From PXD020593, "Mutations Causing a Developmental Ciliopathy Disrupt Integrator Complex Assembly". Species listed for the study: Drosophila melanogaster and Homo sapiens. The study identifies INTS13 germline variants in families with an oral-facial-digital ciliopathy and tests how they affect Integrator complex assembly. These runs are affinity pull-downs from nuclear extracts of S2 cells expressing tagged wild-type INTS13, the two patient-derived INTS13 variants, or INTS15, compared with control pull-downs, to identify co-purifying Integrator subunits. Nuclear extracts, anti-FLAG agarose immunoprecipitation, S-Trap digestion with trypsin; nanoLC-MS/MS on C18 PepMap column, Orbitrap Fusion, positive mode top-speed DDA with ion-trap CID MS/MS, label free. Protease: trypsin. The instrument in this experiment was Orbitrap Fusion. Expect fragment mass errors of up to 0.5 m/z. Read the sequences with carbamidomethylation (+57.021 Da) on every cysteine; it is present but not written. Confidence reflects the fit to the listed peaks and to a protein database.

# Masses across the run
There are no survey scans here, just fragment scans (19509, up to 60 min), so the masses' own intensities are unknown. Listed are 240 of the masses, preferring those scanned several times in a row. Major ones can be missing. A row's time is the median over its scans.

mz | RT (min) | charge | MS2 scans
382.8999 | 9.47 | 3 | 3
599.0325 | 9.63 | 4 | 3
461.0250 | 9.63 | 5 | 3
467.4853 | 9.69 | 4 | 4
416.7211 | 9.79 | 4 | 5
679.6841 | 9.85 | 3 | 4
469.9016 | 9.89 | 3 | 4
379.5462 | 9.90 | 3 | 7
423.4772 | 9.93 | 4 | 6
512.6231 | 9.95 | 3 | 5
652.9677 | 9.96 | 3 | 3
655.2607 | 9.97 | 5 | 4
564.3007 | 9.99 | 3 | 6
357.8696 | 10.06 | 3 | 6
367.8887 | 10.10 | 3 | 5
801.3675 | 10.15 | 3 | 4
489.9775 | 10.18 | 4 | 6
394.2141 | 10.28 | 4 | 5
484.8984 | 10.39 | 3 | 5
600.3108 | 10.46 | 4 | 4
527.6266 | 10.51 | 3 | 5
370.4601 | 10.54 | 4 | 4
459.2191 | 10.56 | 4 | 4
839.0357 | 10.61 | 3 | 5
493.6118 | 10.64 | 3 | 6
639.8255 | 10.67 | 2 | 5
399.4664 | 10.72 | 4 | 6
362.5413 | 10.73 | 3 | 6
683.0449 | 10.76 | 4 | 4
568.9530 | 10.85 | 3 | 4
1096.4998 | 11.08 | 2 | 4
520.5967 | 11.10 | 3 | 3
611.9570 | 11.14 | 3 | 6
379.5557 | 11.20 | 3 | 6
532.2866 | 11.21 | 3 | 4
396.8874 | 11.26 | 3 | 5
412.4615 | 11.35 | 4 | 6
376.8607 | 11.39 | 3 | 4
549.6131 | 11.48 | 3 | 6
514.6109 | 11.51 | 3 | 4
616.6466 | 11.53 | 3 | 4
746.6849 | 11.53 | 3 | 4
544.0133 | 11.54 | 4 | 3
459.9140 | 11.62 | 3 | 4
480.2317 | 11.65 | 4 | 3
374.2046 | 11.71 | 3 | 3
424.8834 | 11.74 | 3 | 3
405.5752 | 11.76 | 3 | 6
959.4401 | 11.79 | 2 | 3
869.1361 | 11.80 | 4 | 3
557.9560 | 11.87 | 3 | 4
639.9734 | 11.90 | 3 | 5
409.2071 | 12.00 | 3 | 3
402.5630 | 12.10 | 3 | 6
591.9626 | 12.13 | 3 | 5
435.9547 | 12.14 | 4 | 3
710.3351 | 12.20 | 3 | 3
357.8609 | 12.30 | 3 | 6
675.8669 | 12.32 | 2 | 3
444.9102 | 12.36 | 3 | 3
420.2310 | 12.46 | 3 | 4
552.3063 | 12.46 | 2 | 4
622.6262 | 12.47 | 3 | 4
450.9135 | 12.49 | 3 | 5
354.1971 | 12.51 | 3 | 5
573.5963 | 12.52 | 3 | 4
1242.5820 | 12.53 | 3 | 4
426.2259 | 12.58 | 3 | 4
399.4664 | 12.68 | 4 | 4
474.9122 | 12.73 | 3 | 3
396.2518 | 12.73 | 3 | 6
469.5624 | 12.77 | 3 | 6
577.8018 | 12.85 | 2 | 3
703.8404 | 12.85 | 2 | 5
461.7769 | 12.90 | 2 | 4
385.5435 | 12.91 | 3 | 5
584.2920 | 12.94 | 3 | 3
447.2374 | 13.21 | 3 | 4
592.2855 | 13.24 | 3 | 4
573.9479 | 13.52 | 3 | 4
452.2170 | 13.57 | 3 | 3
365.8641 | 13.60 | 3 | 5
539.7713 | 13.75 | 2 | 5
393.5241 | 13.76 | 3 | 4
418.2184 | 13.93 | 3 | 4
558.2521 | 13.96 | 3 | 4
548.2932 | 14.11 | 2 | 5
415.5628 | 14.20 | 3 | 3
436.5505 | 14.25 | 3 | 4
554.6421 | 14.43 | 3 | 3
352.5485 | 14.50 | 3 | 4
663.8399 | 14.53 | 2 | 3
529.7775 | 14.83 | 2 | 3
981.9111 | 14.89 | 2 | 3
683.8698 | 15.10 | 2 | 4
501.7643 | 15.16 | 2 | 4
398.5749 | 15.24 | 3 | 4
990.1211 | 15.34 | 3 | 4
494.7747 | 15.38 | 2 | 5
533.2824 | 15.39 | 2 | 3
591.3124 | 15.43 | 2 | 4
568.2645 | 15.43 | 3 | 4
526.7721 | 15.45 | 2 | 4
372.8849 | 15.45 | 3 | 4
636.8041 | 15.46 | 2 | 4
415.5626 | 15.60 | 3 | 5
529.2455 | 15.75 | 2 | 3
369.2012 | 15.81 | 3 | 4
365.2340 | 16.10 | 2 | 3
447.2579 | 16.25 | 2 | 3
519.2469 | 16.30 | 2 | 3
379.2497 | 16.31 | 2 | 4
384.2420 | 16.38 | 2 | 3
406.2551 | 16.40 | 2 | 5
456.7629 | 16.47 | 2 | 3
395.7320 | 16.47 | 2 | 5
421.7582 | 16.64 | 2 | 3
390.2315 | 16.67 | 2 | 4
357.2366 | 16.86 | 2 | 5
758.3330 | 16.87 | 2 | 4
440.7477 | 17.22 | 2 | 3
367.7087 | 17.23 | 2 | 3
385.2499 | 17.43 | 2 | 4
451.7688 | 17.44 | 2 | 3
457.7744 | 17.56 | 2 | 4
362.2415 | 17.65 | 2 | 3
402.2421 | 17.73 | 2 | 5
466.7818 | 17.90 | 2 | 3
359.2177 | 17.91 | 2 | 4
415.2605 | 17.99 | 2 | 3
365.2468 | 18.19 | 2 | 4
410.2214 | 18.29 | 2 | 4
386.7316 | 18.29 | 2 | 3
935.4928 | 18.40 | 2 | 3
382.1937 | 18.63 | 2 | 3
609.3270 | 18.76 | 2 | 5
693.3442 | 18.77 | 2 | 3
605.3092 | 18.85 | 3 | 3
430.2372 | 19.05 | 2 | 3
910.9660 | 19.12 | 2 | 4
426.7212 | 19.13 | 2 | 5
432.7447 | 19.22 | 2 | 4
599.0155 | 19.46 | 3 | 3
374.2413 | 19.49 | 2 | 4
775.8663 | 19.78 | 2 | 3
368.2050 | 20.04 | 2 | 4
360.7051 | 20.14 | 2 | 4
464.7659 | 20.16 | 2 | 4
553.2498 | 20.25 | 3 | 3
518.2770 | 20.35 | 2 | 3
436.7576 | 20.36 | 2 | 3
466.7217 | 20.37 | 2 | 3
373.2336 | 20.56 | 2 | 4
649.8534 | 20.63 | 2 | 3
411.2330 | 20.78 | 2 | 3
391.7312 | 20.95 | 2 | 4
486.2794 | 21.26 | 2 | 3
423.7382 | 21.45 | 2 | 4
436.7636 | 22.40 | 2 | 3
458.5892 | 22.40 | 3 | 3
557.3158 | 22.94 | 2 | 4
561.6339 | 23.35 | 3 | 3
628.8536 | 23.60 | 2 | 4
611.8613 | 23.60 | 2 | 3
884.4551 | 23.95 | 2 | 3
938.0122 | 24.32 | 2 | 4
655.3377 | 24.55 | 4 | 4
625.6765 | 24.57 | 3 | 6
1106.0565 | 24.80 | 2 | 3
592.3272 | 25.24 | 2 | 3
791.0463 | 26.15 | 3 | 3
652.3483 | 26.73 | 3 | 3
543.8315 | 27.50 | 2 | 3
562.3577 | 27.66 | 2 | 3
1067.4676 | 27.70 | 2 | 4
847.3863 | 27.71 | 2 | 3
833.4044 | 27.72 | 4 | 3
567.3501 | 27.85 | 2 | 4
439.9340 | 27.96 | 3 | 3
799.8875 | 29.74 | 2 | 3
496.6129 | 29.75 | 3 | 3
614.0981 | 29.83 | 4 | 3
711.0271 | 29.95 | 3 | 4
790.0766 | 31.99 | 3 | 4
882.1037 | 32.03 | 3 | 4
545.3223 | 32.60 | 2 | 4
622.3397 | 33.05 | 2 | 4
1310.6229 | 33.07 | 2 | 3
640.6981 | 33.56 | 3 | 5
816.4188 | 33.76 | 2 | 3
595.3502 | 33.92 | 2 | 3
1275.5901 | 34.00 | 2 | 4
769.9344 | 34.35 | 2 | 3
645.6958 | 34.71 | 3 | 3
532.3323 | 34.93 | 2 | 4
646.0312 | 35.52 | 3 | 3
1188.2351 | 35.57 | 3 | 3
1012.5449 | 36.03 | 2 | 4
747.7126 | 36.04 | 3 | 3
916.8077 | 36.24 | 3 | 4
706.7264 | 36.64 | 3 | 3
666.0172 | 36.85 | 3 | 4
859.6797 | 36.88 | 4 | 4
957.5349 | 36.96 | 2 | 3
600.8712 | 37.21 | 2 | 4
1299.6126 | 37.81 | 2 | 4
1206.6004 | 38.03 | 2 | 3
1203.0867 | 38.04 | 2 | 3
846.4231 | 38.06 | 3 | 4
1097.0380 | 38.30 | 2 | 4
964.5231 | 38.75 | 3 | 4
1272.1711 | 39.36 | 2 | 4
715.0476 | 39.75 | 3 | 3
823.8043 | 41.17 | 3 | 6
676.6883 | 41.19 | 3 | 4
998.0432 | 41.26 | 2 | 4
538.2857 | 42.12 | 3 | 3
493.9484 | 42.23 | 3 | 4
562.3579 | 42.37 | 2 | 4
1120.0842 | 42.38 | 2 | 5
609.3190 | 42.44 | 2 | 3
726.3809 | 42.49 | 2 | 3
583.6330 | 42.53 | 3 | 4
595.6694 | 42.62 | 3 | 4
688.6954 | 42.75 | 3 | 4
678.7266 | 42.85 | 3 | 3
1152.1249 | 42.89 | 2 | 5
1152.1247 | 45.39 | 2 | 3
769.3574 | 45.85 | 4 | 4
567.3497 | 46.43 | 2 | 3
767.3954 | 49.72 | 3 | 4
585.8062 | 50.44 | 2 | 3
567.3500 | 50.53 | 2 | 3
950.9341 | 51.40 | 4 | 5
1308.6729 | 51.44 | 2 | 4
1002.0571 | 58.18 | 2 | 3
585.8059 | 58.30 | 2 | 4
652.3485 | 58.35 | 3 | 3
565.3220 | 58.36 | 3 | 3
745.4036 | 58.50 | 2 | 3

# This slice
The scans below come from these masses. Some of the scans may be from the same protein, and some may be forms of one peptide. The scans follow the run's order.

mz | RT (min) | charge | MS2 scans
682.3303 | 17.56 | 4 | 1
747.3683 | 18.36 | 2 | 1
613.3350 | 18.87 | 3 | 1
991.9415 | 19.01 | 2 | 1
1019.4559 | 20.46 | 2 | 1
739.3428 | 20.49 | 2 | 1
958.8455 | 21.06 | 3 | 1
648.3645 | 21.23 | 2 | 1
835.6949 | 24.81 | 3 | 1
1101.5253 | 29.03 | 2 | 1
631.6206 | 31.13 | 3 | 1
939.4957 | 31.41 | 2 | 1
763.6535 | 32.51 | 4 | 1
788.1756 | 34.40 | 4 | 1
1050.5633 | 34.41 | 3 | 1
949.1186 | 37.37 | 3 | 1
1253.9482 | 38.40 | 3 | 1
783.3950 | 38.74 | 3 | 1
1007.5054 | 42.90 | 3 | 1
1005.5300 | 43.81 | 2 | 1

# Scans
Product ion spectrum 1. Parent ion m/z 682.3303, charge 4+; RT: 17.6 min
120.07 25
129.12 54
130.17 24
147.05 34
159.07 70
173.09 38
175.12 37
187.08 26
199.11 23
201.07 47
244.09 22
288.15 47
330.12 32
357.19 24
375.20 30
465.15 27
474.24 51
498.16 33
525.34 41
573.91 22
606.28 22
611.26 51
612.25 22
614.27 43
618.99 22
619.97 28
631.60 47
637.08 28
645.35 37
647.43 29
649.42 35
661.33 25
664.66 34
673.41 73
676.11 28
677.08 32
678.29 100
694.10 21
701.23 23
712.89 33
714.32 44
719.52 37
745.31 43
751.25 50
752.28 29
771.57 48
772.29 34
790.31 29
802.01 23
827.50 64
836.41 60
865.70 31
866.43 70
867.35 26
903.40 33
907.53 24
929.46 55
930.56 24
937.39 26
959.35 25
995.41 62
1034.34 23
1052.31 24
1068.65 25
Possible sequences:
1. (-17.03)-QEQRPWQESHAELEQQQHVISR	90%
Annotation: W immonium 159.07; y(1) 175.12; y(2)-H2O 244.09; y(3)-H2O 357.19; y(3) 375.20; y(4) 474.24; b(4) 525.34; y(5) 611.26; y(5) M+1 612.25; b(10) 2+ 645.35; y(12) 2+ 719.52; b(12) 2+ 745.31; b(6)-H2O 790.31; b(13) 2+ 802.01; b(14) 2+ 866.43; y(8) 995.41

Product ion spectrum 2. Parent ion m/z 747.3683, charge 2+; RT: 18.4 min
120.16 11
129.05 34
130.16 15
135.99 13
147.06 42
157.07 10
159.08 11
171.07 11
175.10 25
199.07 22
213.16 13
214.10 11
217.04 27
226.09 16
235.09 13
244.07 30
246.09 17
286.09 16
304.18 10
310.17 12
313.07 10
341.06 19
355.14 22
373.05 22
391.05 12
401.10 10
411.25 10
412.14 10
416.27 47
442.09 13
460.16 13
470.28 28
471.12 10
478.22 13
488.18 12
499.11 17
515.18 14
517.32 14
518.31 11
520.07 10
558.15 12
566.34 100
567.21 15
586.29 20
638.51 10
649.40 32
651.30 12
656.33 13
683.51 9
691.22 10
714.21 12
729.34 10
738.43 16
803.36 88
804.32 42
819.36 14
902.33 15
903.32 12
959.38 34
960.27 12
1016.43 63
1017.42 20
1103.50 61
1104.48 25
Possible sequences:
1. SSSESGGVGCAVGLVK	99%
Annotation: y(1)-H2O 129.05; y(1) 147.06; b(2)-H2O 157.07; b(2) 175.10; b(3)-H2O 244.07; y(2) 246.09; b(4)-H2O 373.05; b(4) 391.05; y(4) 416.27; b(5)-H2O 460.16; b(5) 478.22; y(5) 515.18; y(6) 586.29; b(8) 691.22; y(7)-NH3 729.34; parent-H2O 2+ 738.43; y(8) 803.36; y(8) M+1 804.32; y(9) 902.33; y(10) 959.38; y(10) M+1 960.27; y(11) 1016.43; y(11) M+1 1017.42; y(12) 1103.50; y(12) M+1 1104.48

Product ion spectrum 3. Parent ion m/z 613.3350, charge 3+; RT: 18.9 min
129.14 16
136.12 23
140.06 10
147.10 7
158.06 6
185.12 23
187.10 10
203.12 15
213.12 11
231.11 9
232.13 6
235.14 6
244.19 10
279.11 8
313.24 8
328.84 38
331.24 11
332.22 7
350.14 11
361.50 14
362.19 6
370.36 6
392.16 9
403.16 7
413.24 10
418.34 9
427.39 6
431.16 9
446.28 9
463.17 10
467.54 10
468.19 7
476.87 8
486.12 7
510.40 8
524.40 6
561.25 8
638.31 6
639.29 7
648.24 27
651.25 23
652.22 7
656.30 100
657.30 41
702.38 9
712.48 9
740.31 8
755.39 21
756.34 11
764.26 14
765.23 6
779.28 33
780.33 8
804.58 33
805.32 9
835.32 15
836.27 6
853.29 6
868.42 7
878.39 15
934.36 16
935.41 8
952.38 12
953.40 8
Possible sequences:
1. ETPSKGPTATLVPIDSPK	99%
Annotation: y(1)-H2O 129.14; y(1) 147.10; a(2) 203.12; b(2)-H2O 213.12; b(2) 231.11; y(2) 244.19; y(3)-H2O 313.24; y(6) 2+ 328.84; y(3) 331.24; y(4) 446.28; y(6)-H2O 638.31; y(13) 2+ 648.24; y(6) 656.30; y(6) M+1 657.30; y(14) 2+ 712.48; y(7) 755.39; y(7) M+1 756.34; y(16) 2+ 804.58; y(8) 868.42

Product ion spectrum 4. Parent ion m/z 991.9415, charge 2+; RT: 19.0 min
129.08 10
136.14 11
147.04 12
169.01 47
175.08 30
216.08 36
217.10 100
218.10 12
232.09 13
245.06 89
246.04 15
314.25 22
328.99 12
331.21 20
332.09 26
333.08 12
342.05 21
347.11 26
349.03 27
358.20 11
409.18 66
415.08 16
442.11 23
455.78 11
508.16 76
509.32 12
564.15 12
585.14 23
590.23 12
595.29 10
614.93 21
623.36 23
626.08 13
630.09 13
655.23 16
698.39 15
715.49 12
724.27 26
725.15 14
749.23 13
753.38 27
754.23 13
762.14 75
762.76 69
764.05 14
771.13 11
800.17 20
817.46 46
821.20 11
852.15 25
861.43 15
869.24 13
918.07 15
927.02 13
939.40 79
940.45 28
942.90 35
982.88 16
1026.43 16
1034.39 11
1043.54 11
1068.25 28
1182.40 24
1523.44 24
Possible sequences:
1. IMSQPDENESQTDVSFR	99%
Annotation: y(1) 175.08; a(2) 217.10; b(2) 245.06; b(3) 332.09; y(3) 409.18; b(4)-H2O 442.11; y(4) 508.16; y(4) M+1 509.32; y(5) 623.36; b(6)-NH3 655.23; y(6) 724.27; y(6) M+1 725.15; y(13)-H2O 2+ 753.38; y(13) 2+ 762.14; y(14)-H2O 2+ 817.46; y(8) 939.40; y(8) M+1 940.45; parent-H2O 2+ 982.88; b(9)-H2O 1026.43; y(10) 1182.40; y(13) 1523.44

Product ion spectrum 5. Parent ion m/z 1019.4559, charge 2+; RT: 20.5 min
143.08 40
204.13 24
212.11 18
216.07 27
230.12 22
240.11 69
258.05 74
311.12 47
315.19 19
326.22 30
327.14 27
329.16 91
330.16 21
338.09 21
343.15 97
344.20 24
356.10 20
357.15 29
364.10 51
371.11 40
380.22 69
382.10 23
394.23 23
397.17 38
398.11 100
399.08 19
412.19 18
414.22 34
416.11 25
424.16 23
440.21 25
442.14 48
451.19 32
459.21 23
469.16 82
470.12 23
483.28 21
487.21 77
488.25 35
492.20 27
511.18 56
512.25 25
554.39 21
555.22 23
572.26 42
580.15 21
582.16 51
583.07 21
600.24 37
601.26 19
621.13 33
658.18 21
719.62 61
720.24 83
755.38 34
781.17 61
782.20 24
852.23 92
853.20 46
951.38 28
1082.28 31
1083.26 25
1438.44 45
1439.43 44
Possible sequences:
1. LSGIASAPGSDMVACEQCGK	99%
Annotation: y(2) 204.13; a(3) 230.12; b(3)-H2O 240.11; b(3) 258.05; a(4) 343.15; y(3) 364.10; b(4) 371.11; a(5) 414.22; b(5)-H2O 424.16; b(5) 442.14; y(4) 492.20; b(6)-H2O 511.18; b(6)-H2O M+1 512.25; a(7) 572.26; b(7)-H2O 582.16; b(7)-H2O M+1 583.07; b(7) 600.24; b(7) M+1 601.26; y(5) 621.13; y(13) 2+ 720.24; y(14) 2+ 755.38; y(6) 781.17; y(6) M+1 782.20; y(7) 852.23; y(7) M+1 853.20; y(8) 951.38; y(9) 1082.28; y(9) M+1 1083.26; y(13) 1438.44; y(13) M+1 1439.43

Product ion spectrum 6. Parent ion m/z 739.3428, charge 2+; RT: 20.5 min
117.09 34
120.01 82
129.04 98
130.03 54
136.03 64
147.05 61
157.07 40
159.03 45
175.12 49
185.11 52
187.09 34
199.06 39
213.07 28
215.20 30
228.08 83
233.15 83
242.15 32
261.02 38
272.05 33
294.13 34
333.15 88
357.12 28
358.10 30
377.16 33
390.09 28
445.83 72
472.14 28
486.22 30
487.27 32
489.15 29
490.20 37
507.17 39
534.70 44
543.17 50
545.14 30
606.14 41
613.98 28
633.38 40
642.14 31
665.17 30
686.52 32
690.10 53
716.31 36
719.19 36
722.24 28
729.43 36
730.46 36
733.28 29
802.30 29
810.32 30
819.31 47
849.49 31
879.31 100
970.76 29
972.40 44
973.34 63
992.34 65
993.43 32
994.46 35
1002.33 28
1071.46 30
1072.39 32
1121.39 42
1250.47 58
Possible sequences:
1. VQEELCLVCGDR	99%
Annotation: y(1)-H2O 157.07; y(1) 175.12; b(2) 228.08; b(3) 357.12; b(4) 486.22; y(4)-H2O 489.15; y(4) 507.17; y(5) 606.14; y(6) 719.19; parent-H2O 2+ 730.46; y(7) 879.31; y(8) 992.34; y(8) M+1 993.43; y(9) 1121.39; y(10) 1250.47

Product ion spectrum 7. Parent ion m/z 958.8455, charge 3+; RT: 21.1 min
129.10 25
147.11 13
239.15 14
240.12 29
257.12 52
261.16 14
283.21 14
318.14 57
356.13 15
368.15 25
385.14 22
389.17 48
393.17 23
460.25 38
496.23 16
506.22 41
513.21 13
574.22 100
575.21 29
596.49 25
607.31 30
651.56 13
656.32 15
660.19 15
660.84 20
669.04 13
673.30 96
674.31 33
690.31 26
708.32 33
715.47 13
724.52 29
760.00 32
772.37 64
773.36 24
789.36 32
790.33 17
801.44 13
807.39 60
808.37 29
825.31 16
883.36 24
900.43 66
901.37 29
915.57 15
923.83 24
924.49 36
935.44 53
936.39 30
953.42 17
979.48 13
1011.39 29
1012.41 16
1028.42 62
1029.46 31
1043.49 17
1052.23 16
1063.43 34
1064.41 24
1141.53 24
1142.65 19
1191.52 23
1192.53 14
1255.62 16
Possible sequences:
1. VVGHLTTVQQQQQATNLQQVVNAAGNK	99%
Annotation: y(1) 147.11; y(2) 261.16; y(3) 318.14; y(4) 389.17; b(4) 393.17; y(5) 460.25; b(5) 506.22; y(6) 574.22; y(6) M+1 575.21; b(11) 2+ 596.49; b(6) 607.31; y(7)-NH3 656.32; b(12) 2+ 660.84; y(7) 673.30; y(7) M+1 674.31; b(7)-H2O 690.31; b(7) 708.32; b(13)-H2O 2+ 715.47; b(13) 2+ 724.52; b(14) 2+ 760.00; y(8) 772.37; y(8) M+1 773.36; b(8)-H2O 789.36; b(8)-H2O M+1 790.33; b(15)-H2O 2+ 801.44; b(8) 807.39; b(8) M+1 808.37; y(9)-NH3 883.36; y(9) 900.43; y(9) M+1 901.37; b(17) 2+ 923.83; b(9) 935.44; b(9) M+1 936.39; b(18)-NH3 2+ or b(18)-H2O 2+ 979.48; y(10) 1028.42; y(10) M+1 1029.46; b(19)-NH3 2+ or b(19)-H2O 2+ 1043.49; b(19) 2+ 1052.23; b(10) 1063.43; b(10) M+1 1064.41; y(11) 1141.53; y(11) M+1 1142.65; b(11) 1191.52; b(11) M+1 1192.53; y(12) 1255.62

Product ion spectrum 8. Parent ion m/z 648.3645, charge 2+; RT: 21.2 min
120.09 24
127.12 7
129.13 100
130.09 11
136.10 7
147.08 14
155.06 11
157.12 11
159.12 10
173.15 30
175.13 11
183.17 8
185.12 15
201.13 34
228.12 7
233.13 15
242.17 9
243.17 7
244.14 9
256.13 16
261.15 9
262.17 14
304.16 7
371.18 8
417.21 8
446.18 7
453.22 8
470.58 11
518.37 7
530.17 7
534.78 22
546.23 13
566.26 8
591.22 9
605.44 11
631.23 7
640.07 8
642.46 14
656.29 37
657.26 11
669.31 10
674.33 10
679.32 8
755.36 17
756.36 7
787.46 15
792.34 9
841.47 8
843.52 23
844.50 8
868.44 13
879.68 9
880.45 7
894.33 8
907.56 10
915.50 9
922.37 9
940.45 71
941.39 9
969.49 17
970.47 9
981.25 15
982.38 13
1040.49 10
Relative to scan 3, the neutral mass is about 542.27 Da lighter. The peaks in common include that scan's y(1), y(2), y(4), y(6), y(7) and y(8).
Possible sequences:
1. GPTATLVPIDSPK	99%
Annotation: a(2) 127.12; y(1)-H2O 129.13; y(1) 147.08; b(2) 155.06; a(3) 228.12; y(2) 244.14; b(3) 256.13; y(4) 446.18; y(6) 656.29; y(6) M+1 657.26; y(7) 755.36; y(7) M+1 756.36; y(8) 868.44; y(9) 969.49; y(9) M+1 970.47; y(10) 1040.49

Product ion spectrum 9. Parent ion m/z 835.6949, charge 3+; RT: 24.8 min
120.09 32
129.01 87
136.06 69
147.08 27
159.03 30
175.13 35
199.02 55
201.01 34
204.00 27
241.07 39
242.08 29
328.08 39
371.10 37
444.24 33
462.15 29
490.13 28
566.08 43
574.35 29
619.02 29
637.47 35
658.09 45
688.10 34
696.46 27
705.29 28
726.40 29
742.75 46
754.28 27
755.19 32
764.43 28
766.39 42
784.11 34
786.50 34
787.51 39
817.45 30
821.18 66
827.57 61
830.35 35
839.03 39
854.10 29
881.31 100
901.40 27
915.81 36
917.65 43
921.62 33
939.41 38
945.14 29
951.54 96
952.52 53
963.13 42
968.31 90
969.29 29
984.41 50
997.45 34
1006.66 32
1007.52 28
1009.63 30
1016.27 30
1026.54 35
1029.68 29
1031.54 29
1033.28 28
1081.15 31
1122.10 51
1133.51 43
Possible sequences:
1. ESEEEPQHVDEDLSDEAFIMR	99%
Annotation: F immonium 120.09; y(1) 175.13; y(4) 566.08; y(5) 637.47; y(6) 766.39; y(14) 2+ 839.03; y(7) 881.31; y(16) 2+ 951.54; y(8) 968.31; y(8) M+1 969.29; y(17) 2+ 1016.27

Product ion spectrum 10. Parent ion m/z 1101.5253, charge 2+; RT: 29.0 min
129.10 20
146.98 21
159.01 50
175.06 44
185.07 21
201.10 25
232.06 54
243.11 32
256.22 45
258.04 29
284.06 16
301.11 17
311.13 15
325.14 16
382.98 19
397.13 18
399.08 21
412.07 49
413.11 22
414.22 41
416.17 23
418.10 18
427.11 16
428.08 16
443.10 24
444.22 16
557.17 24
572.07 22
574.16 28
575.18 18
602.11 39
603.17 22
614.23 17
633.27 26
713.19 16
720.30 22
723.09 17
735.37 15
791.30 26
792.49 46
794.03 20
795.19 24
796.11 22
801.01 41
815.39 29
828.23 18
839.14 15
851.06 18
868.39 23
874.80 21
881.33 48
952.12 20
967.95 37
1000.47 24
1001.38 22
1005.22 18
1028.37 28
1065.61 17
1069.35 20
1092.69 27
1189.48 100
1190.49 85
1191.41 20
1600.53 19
Possible sequences:
1. ALAWCPWQPSTLASGGGTADR	99%
Annotation: W immonium 159.01; y(1) 175.06; b(2) 185.07; b(3) 256.22; a(4) 414.22; a(5) 574.16; b(5) 602.11; y(7) 633.27; y(8) 720.30; y(9) 791.30; y(16) 2+ 801.01; y(17) 2+ 881.33; parent-H2O 2+ 1092.69; y(13) 1189.48; y(13) M+1 1190.49

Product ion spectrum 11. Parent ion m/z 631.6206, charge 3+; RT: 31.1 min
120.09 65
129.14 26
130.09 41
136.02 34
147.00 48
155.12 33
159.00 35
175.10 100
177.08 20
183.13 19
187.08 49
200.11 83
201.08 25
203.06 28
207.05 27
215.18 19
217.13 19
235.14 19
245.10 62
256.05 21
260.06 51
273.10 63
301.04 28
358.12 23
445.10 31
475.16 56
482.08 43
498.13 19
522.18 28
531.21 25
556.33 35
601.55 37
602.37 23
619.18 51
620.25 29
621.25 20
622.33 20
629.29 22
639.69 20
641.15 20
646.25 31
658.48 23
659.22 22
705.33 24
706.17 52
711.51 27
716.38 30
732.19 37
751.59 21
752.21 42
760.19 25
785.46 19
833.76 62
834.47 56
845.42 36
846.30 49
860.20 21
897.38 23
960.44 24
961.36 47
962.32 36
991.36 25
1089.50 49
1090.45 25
Possible sequences:
1. MAGMADNIEDLLHFCR	99%
Annotation: F immonium 120.09; y(1) 175.10; b(2) 203.06; b(3) 260.06; y(3) 482.08; y(4) 619.18; y(10) 2+ 659.22; b(13) 2+ 706.17; y(11) 2+ 716.38; y(5) 732.19; y(12) 2+ 752.21; y(6) 845.42; y(14) 2+ 846.30; b(15) 2+ 860.20; y(7) 960.44; y(8) 1089.50; y(8) M+1 1090.45

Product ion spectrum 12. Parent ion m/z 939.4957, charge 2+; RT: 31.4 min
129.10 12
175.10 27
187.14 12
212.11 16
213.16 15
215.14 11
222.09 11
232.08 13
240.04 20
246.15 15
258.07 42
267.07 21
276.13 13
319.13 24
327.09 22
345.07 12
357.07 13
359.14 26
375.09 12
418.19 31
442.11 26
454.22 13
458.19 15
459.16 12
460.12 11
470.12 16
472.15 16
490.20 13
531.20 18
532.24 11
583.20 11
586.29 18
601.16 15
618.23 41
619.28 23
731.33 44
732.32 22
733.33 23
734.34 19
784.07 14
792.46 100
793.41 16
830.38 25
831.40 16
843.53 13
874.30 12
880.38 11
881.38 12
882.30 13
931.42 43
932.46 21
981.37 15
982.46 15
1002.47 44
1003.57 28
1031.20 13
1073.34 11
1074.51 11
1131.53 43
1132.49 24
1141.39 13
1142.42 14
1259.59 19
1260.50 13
Possible sequences:
1. SSTLTEQEATVLSIVSGR	99%
Annotation: y(1) or b(2) 175.10; y(2) 232.08; b(3)-H2O 258.07; b(3) 276.13; y(3) 319.13; y(4) 418.19; b(5)-H2O 472.15; b(5) 490.20; y(5) 531.20; b(6)-H2O 601.16; y(6) 618.23; y(7) 731.33; y(7) M+1 732.32; y(8) 830.38; y(8) M+1 831.40; y(9) 931.42; y(9) M+1 932.46; y(10) 1002.47; y(10) M+1 1003.57; y(11) 1131.53; y(11) M+1 1132.49; y(12) 1259.59

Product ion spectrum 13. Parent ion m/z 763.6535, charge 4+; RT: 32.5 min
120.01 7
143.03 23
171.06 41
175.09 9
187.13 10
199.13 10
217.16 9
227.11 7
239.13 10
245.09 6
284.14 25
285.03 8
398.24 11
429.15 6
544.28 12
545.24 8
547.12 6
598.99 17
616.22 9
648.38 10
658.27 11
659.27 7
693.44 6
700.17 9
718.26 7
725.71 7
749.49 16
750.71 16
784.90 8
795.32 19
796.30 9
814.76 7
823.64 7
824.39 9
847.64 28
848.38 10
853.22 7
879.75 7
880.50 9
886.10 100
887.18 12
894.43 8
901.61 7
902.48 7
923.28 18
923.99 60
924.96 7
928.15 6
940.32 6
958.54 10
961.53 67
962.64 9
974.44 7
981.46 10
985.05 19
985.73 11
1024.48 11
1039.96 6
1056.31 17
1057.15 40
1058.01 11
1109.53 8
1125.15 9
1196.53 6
Possible sequences:
1. VALLDAGYHPVLSFASDVSQSVHLEAVAR	99%
Annotation: F immonium 120.01; a(2) 143.03; b(2) 171.06; y(1) 175.09; b(4) 2+ 199.13; b(3) 284.14; y(7) 2+ or y(4)-H2O 398.24; y(5) 545.24; y(11) 2+ 598.99; y(12) 2+ 648.38; y(6) 658.27; y(14) 2+ 749.49; y(21) 3+ 750.71; y(15) 2+ 784.90; y(7) 795.32; y(7) M+1 796.30; y(23) 3+ 823.64; y(24) 3+ 847.64; y(25) 3+ 886.10; y(8) 894.43; b(9) 940.32; y(18) 2+ 958.54; y(27) 3+ 961.53; y(9) 981.46; y(28) 3+ 985.05; y(20) 2+ 1056.31; y(10) 1109.53; y(21) 2+ 1125.15; y(11) 1196.53

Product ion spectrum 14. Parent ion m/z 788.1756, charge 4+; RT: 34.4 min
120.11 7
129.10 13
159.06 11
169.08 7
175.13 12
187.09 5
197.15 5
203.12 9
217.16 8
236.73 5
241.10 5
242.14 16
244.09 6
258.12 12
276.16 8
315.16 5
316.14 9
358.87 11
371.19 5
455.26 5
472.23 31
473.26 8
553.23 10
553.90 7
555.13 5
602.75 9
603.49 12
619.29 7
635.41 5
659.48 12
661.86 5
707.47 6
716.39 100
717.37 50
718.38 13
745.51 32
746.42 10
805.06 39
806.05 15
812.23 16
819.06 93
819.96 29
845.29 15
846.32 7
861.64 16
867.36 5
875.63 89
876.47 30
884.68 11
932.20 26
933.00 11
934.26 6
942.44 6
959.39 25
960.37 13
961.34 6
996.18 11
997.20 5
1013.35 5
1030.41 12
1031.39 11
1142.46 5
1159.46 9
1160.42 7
Possible sequences:
1. AMIKPNVLTHVIDGFIIQEANEPFPVTR	99%
Annotation: F immonium 120.11; y(1) 175.13; b(2) 203.12; y(4) 2+ 236.73; y(2)-H2O 258.12; y(2) 276.16; b(3) 316.14; y(6) 2+ 358.87; y(4)-NH3 455.26; y(4) 472.23; y(4) M+1 473.26; b(10) 2+ 553.23; b(11) 2+ 602.75; y(5) 619.29; b(12) 2+ 659.48; y(6) 716.39; y(6) M+1 717.37; b(14) 2+ 745.51; b(22) 3+ 812.23; b(15) 2+ 819.06; y(7) 845.29; y(7) M+1 846.32; b(8) 867.36; b(16) 2+ 875.63; b(17) 2+ 932.20; y(8)-NH3 942.44; y(8) 959.39; y(8) M+1 960.37; b(18) 2+ 996.18; y(9)-NH3 1013.35; y(9) 1030.41; y(10) 1159.46; y(10) M+1 1160.42

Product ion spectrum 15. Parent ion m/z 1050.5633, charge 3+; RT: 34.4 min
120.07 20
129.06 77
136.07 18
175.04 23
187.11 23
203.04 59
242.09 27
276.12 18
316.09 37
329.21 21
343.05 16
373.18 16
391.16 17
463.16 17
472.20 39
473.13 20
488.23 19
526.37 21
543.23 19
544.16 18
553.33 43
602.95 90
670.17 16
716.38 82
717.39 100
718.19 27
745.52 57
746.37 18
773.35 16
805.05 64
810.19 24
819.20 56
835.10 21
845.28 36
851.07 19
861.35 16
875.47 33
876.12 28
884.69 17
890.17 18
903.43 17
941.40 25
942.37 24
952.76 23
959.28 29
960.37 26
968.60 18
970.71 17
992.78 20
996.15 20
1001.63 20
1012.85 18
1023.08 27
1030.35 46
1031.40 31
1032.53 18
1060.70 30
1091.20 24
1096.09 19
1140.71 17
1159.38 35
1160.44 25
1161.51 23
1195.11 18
The same neutral mass as scan 14, in a different charge state and at about the same time. Recurring here: scan 14's y(1), y(2), y(4), y(6), y(7), y(8), y(9) and y(10).
Possible sequences:
1. AMIKPNVLTHVIDGFIIQEANEPFPVTR	99%
Annotation: F immonium 120.07; y(1) 175.04; b(2) 203.04; y(2) 276.12; b(3) 316.09; y(4) 472.20; b(10) 2+ 553.33; b(11) 2+ 602.95; y(6) 716.38; b(13) 2+ 717.39; b(14) 2+ 745.52; b(15) 2+ 819.20; y(7) 845.28; b(16) 2+ 875.47; y(8)-H2O 941.40; y(8) 959.28; b(9) 968.60; b(18) 2+ 996.15; y(18) 2+ 1023.08; y(9) 1030.35; y(9) M+1 1031.40; b(19) 2+ 1060.70; b(20) 2+ 1096.09; y(10) 1159.38; y(10) M+1 1160.44

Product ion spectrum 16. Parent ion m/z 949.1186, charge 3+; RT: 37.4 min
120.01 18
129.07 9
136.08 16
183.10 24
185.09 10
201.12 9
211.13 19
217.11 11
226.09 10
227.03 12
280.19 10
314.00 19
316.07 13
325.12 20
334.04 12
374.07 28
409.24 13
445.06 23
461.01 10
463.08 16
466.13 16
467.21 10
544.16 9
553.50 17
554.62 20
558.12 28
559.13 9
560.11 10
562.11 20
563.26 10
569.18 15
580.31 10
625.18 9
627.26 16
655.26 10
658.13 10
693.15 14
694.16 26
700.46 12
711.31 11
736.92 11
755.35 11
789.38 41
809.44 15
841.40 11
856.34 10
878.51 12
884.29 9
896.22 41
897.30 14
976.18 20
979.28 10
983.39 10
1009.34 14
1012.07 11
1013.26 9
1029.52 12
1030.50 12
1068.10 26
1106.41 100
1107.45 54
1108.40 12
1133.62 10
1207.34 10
Possible sequences:
1. ESYTVMPSPFEPLNFPLSDEVYQR	99%
Annotation: F immonium 120.01; Y immonium 136.08; b(2) 217.11; b(4)-H2O 463.08; y(3) 466.13; b(5)-H2O 562.11; b(5) 580.31; y(10) 2+ 627.26; b(6)-H2O 693.15; y(5) 694.16; b(6) 711.31; y(13) 2+ 789.38; y(6) 809.44; y(7) 896.22; y(7) M+1 897.30; y(16) 2+ 976.18; y(8) 1009.34; y(18) 2+ 1068.10; y(9) 1106.41; y(9) M+1 1107.45; y(19) 2+ 1133.62

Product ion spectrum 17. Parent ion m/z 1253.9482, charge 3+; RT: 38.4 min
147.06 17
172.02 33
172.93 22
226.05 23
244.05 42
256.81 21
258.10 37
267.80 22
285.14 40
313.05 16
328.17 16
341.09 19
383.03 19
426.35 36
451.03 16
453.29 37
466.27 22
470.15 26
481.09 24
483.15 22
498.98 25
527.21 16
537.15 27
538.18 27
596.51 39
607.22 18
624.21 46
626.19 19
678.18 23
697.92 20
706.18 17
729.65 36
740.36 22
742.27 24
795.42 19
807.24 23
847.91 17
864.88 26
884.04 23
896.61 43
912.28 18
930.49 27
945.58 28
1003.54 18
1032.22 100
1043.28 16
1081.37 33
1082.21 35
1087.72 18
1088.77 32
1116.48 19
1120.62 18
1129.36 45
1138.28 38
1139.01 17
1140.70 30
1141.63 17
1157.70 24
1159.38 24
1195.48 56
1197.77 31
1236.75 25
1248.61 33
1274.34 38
Possible sequences:
1. NGIGGVGSGETNGLGTGGIVGVDAMALVDRLDEAMAEEK	90%
Annotation: y(1) 147.06; b(2) 172.02; b(3) 285.14; b(7)-NH3 538.18; y(10) 2+ 596.51; y(5) 607.22; b(8)-H2O 624.21; y(6) 678.18; y(14) 2+ 795.42; y(7) 807.24; y(16) 2+ 896.61; y(18) 2+ 1003.54; y(19) 2+ 1032.22; y(20) 2+ 1081.37; y(21) 2+ 1138.28; y(22)-H2O 2+ 1157.70; y(36) 3+ 1159.38; y(23) 2+ or b(14)-H2O 1195.48; y(24)-H2O 2+ 1236.75; y(25) 2+ 1274.34

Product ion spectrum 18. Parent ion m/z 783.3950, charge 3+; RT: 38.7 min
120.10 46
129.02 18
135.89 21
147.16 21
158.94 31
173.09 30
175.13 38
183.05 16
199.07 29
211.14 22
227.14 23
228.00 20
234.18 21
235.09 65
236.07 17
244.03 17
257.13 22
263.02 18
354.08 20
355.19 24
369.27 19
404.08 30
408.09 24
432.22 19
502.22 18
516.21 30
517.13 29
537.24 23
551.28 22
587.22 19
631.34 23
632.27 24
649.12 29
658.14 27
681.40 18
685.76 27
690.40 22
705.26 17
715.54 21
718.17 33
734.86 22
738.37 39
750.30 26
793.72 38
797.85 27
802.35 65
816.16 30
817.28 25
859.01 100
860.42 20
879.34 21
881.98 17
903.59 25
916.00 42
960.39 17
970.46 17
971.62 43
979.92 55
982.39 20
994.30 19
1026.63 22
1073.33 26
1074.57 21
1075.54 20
Possible sequences:
1. DFQQLLQCLENQISDVNKR	99%
Annotation: F immonium 120.10; y(1) 175.13; a(2) 235.09; b(2) 263.02; y(4) 516.21; y(9) 2+ 537.24; y(5) 631.34; b(5) 632.27; y(11) 2+ 658.14; y(6) 718.17; y(12) 2+ 738.37; b(12)-H2O 2+ 750.30; y(13) 2+ 802.35; b(13) 2+ 816.16; y(14) 2+ 859.01; y(16) 2+ 979.92; y(9) 1073.33

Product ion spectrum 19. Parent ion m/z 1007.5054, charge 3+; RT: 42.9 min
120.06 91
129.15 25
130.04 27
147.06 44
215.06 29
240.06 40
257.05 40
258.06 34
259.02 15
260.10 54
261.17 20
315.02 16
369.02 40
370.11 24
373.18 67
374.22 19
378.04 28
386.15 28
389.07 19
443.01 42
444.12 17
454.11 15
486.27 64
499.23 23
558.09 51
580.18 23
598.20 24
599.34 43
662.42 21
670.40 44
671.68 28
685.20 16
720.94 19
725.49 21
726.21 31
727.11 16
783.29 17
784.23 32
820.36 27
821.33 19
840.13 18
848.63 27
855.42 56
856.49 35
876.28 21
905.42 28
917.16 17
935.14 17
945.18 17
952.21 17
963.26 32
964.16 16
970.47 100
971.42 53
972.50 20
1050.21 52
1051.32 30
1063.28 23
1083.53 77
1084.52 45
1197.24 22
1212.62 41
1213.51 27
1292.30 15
Possible sequences:
1. ELPGCQDYVDDFIQQEIDGQALLLLK	99%
Annotation: F immonium 120.06; y(1)-NH3 130.04; y(1) 147.06; a(2) 215.06; y(2) 260.10; y(3) 373.18; y(3) M+1 374.22; y(4) 486.27; y(5) 599.34; y(6) 670.40; b(6) 685.20; y(8) 855.42; y(8) M+1 856.49; b(8) 963.26; b(8) M+1 964.16; y(9) 970.47; y(9) M+1 971.42; y(10) or b(18) 2+ 1083.53; y(11) 1212.62; y(11) M+1 1213.51; b(11) 1292.30

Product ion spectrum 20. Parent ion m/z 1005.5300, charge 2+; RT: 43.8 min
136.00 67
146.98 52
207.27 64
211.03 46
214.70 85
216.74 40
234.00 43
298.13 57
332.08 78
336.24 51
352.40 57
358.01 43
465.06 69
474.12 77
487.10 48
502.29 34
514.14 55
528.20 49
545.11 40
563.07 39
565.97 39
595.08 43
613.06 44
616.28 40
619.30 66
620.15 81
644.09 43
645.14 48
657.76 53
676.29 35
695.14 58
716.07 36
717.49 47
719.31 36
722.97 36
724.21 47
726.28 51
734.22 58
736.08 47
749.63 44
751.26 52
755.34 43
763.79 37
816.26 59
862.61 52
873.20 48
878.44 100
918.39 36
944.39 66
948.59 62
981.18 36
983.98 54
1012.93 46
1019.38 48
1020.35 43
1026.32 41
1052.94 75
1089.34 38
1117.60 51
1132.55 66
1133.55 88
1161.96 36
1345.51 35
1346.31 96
Possible sequences:
1. YATDDVNVITTVVLDLMK	98%
Annotation: y(1) 146.98; b(3) 336.24; b(5) 565.97; y(11) 2+ 616.28; y(5) 619.30; y(13) 2+ 722.97; b(8) 878.44; y(8) 918.39; y(9) 1019.38; y(10) 1132.55; y(12) 1345.51

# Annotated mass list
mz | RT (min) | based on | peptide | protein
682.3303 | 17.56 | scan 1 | (-17.03)-QEQRPWQESHAELEQQQHVISR | nsl1
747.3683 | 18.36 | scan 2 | SSSESGGVGCAVGLVK | nsl1
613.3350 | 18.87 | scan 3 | ETPSKGPTATLVPIDSPK | a variant or close relative of ph-p
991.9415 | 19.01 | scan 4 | IMSQPDENESQTDVSFR | EcR
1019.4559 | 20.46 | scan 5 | LSGIASAPGSDMVACEQCGK | ph-p
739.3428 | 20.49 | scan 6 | VQEELCLVCGDR | EcR
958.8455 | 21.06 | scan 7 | VVGHLTTVQQQQQATNLQQVVNAAGNK | ph-p
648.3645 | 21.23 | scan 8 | GPTATLVPIDSPK | a variant or close relative of ph-p
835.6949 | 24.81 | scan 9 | ESEEEPQHVDEDLSDEAFIMR | nsl1
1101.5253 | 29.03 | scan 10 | ALAWCPWQPSTLASGGGTADR | fzy
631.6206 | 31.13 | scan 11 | MAGMADNIEDLLHFCR | EcR
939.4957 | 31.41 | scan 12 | SSTLTEQEATVLSIVSGR | nsl1
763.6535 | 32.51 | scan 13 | VALLDAGYHPVLSFASDVSQSVHLEAVAR | nsl1
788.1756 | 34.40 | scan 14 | AMIKPNVLTHVIDGFIIQEANEPFPVTR | ph-p
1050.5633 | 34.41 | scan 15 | AMIKPNVLTHVIDGFIIQEANEPFPVTR | ph-p
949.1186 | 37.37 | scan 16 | ESYTVMPSPFEPLNFPLSDEVYQR | nsl1
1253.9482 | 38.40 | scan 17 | NGIGGVGSGETNGLGTGGIVGVDAMALVDRLDEAMAEEK | ph-p
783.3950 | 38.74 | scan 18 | DFQQLLQCLENQISDVNKR | SMC5
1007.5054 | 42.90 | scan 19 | ELPGCQDYVDDFIQQEIDGQALLLLK | ph-p
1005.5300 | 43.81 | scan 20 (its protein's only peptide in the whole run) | YATDDVNVITTVVLDLMK | Rev1 (rests on one peptide)

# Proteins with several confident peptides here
- Scans 1, 2, 9, 12, 13 and 16: 6 peptides of Non-specific lethal 1, isoform M (nsl1, E2QD16, Drosophila melanogaster). These scans cover residues 26-41, 385-406, 451-468, 790-818, 1254-1274 and 1385-1408 of its 1570 residues.
- Scans 3, 5, 7, 8, 14, 15, 17 and 19: 7 peptides of Polyhomeotic-proximal chromatin protein (ph-p, P39769, Drosophila melanogaster) or of its close relatives.
- Scans 4, 6 and 11: 3 peptides of Ecdysone receptor (EcR, P34021, Drosophila melanogaster). These scans cover residues 259-270, 445-461 and 534-549 of its 878 residues.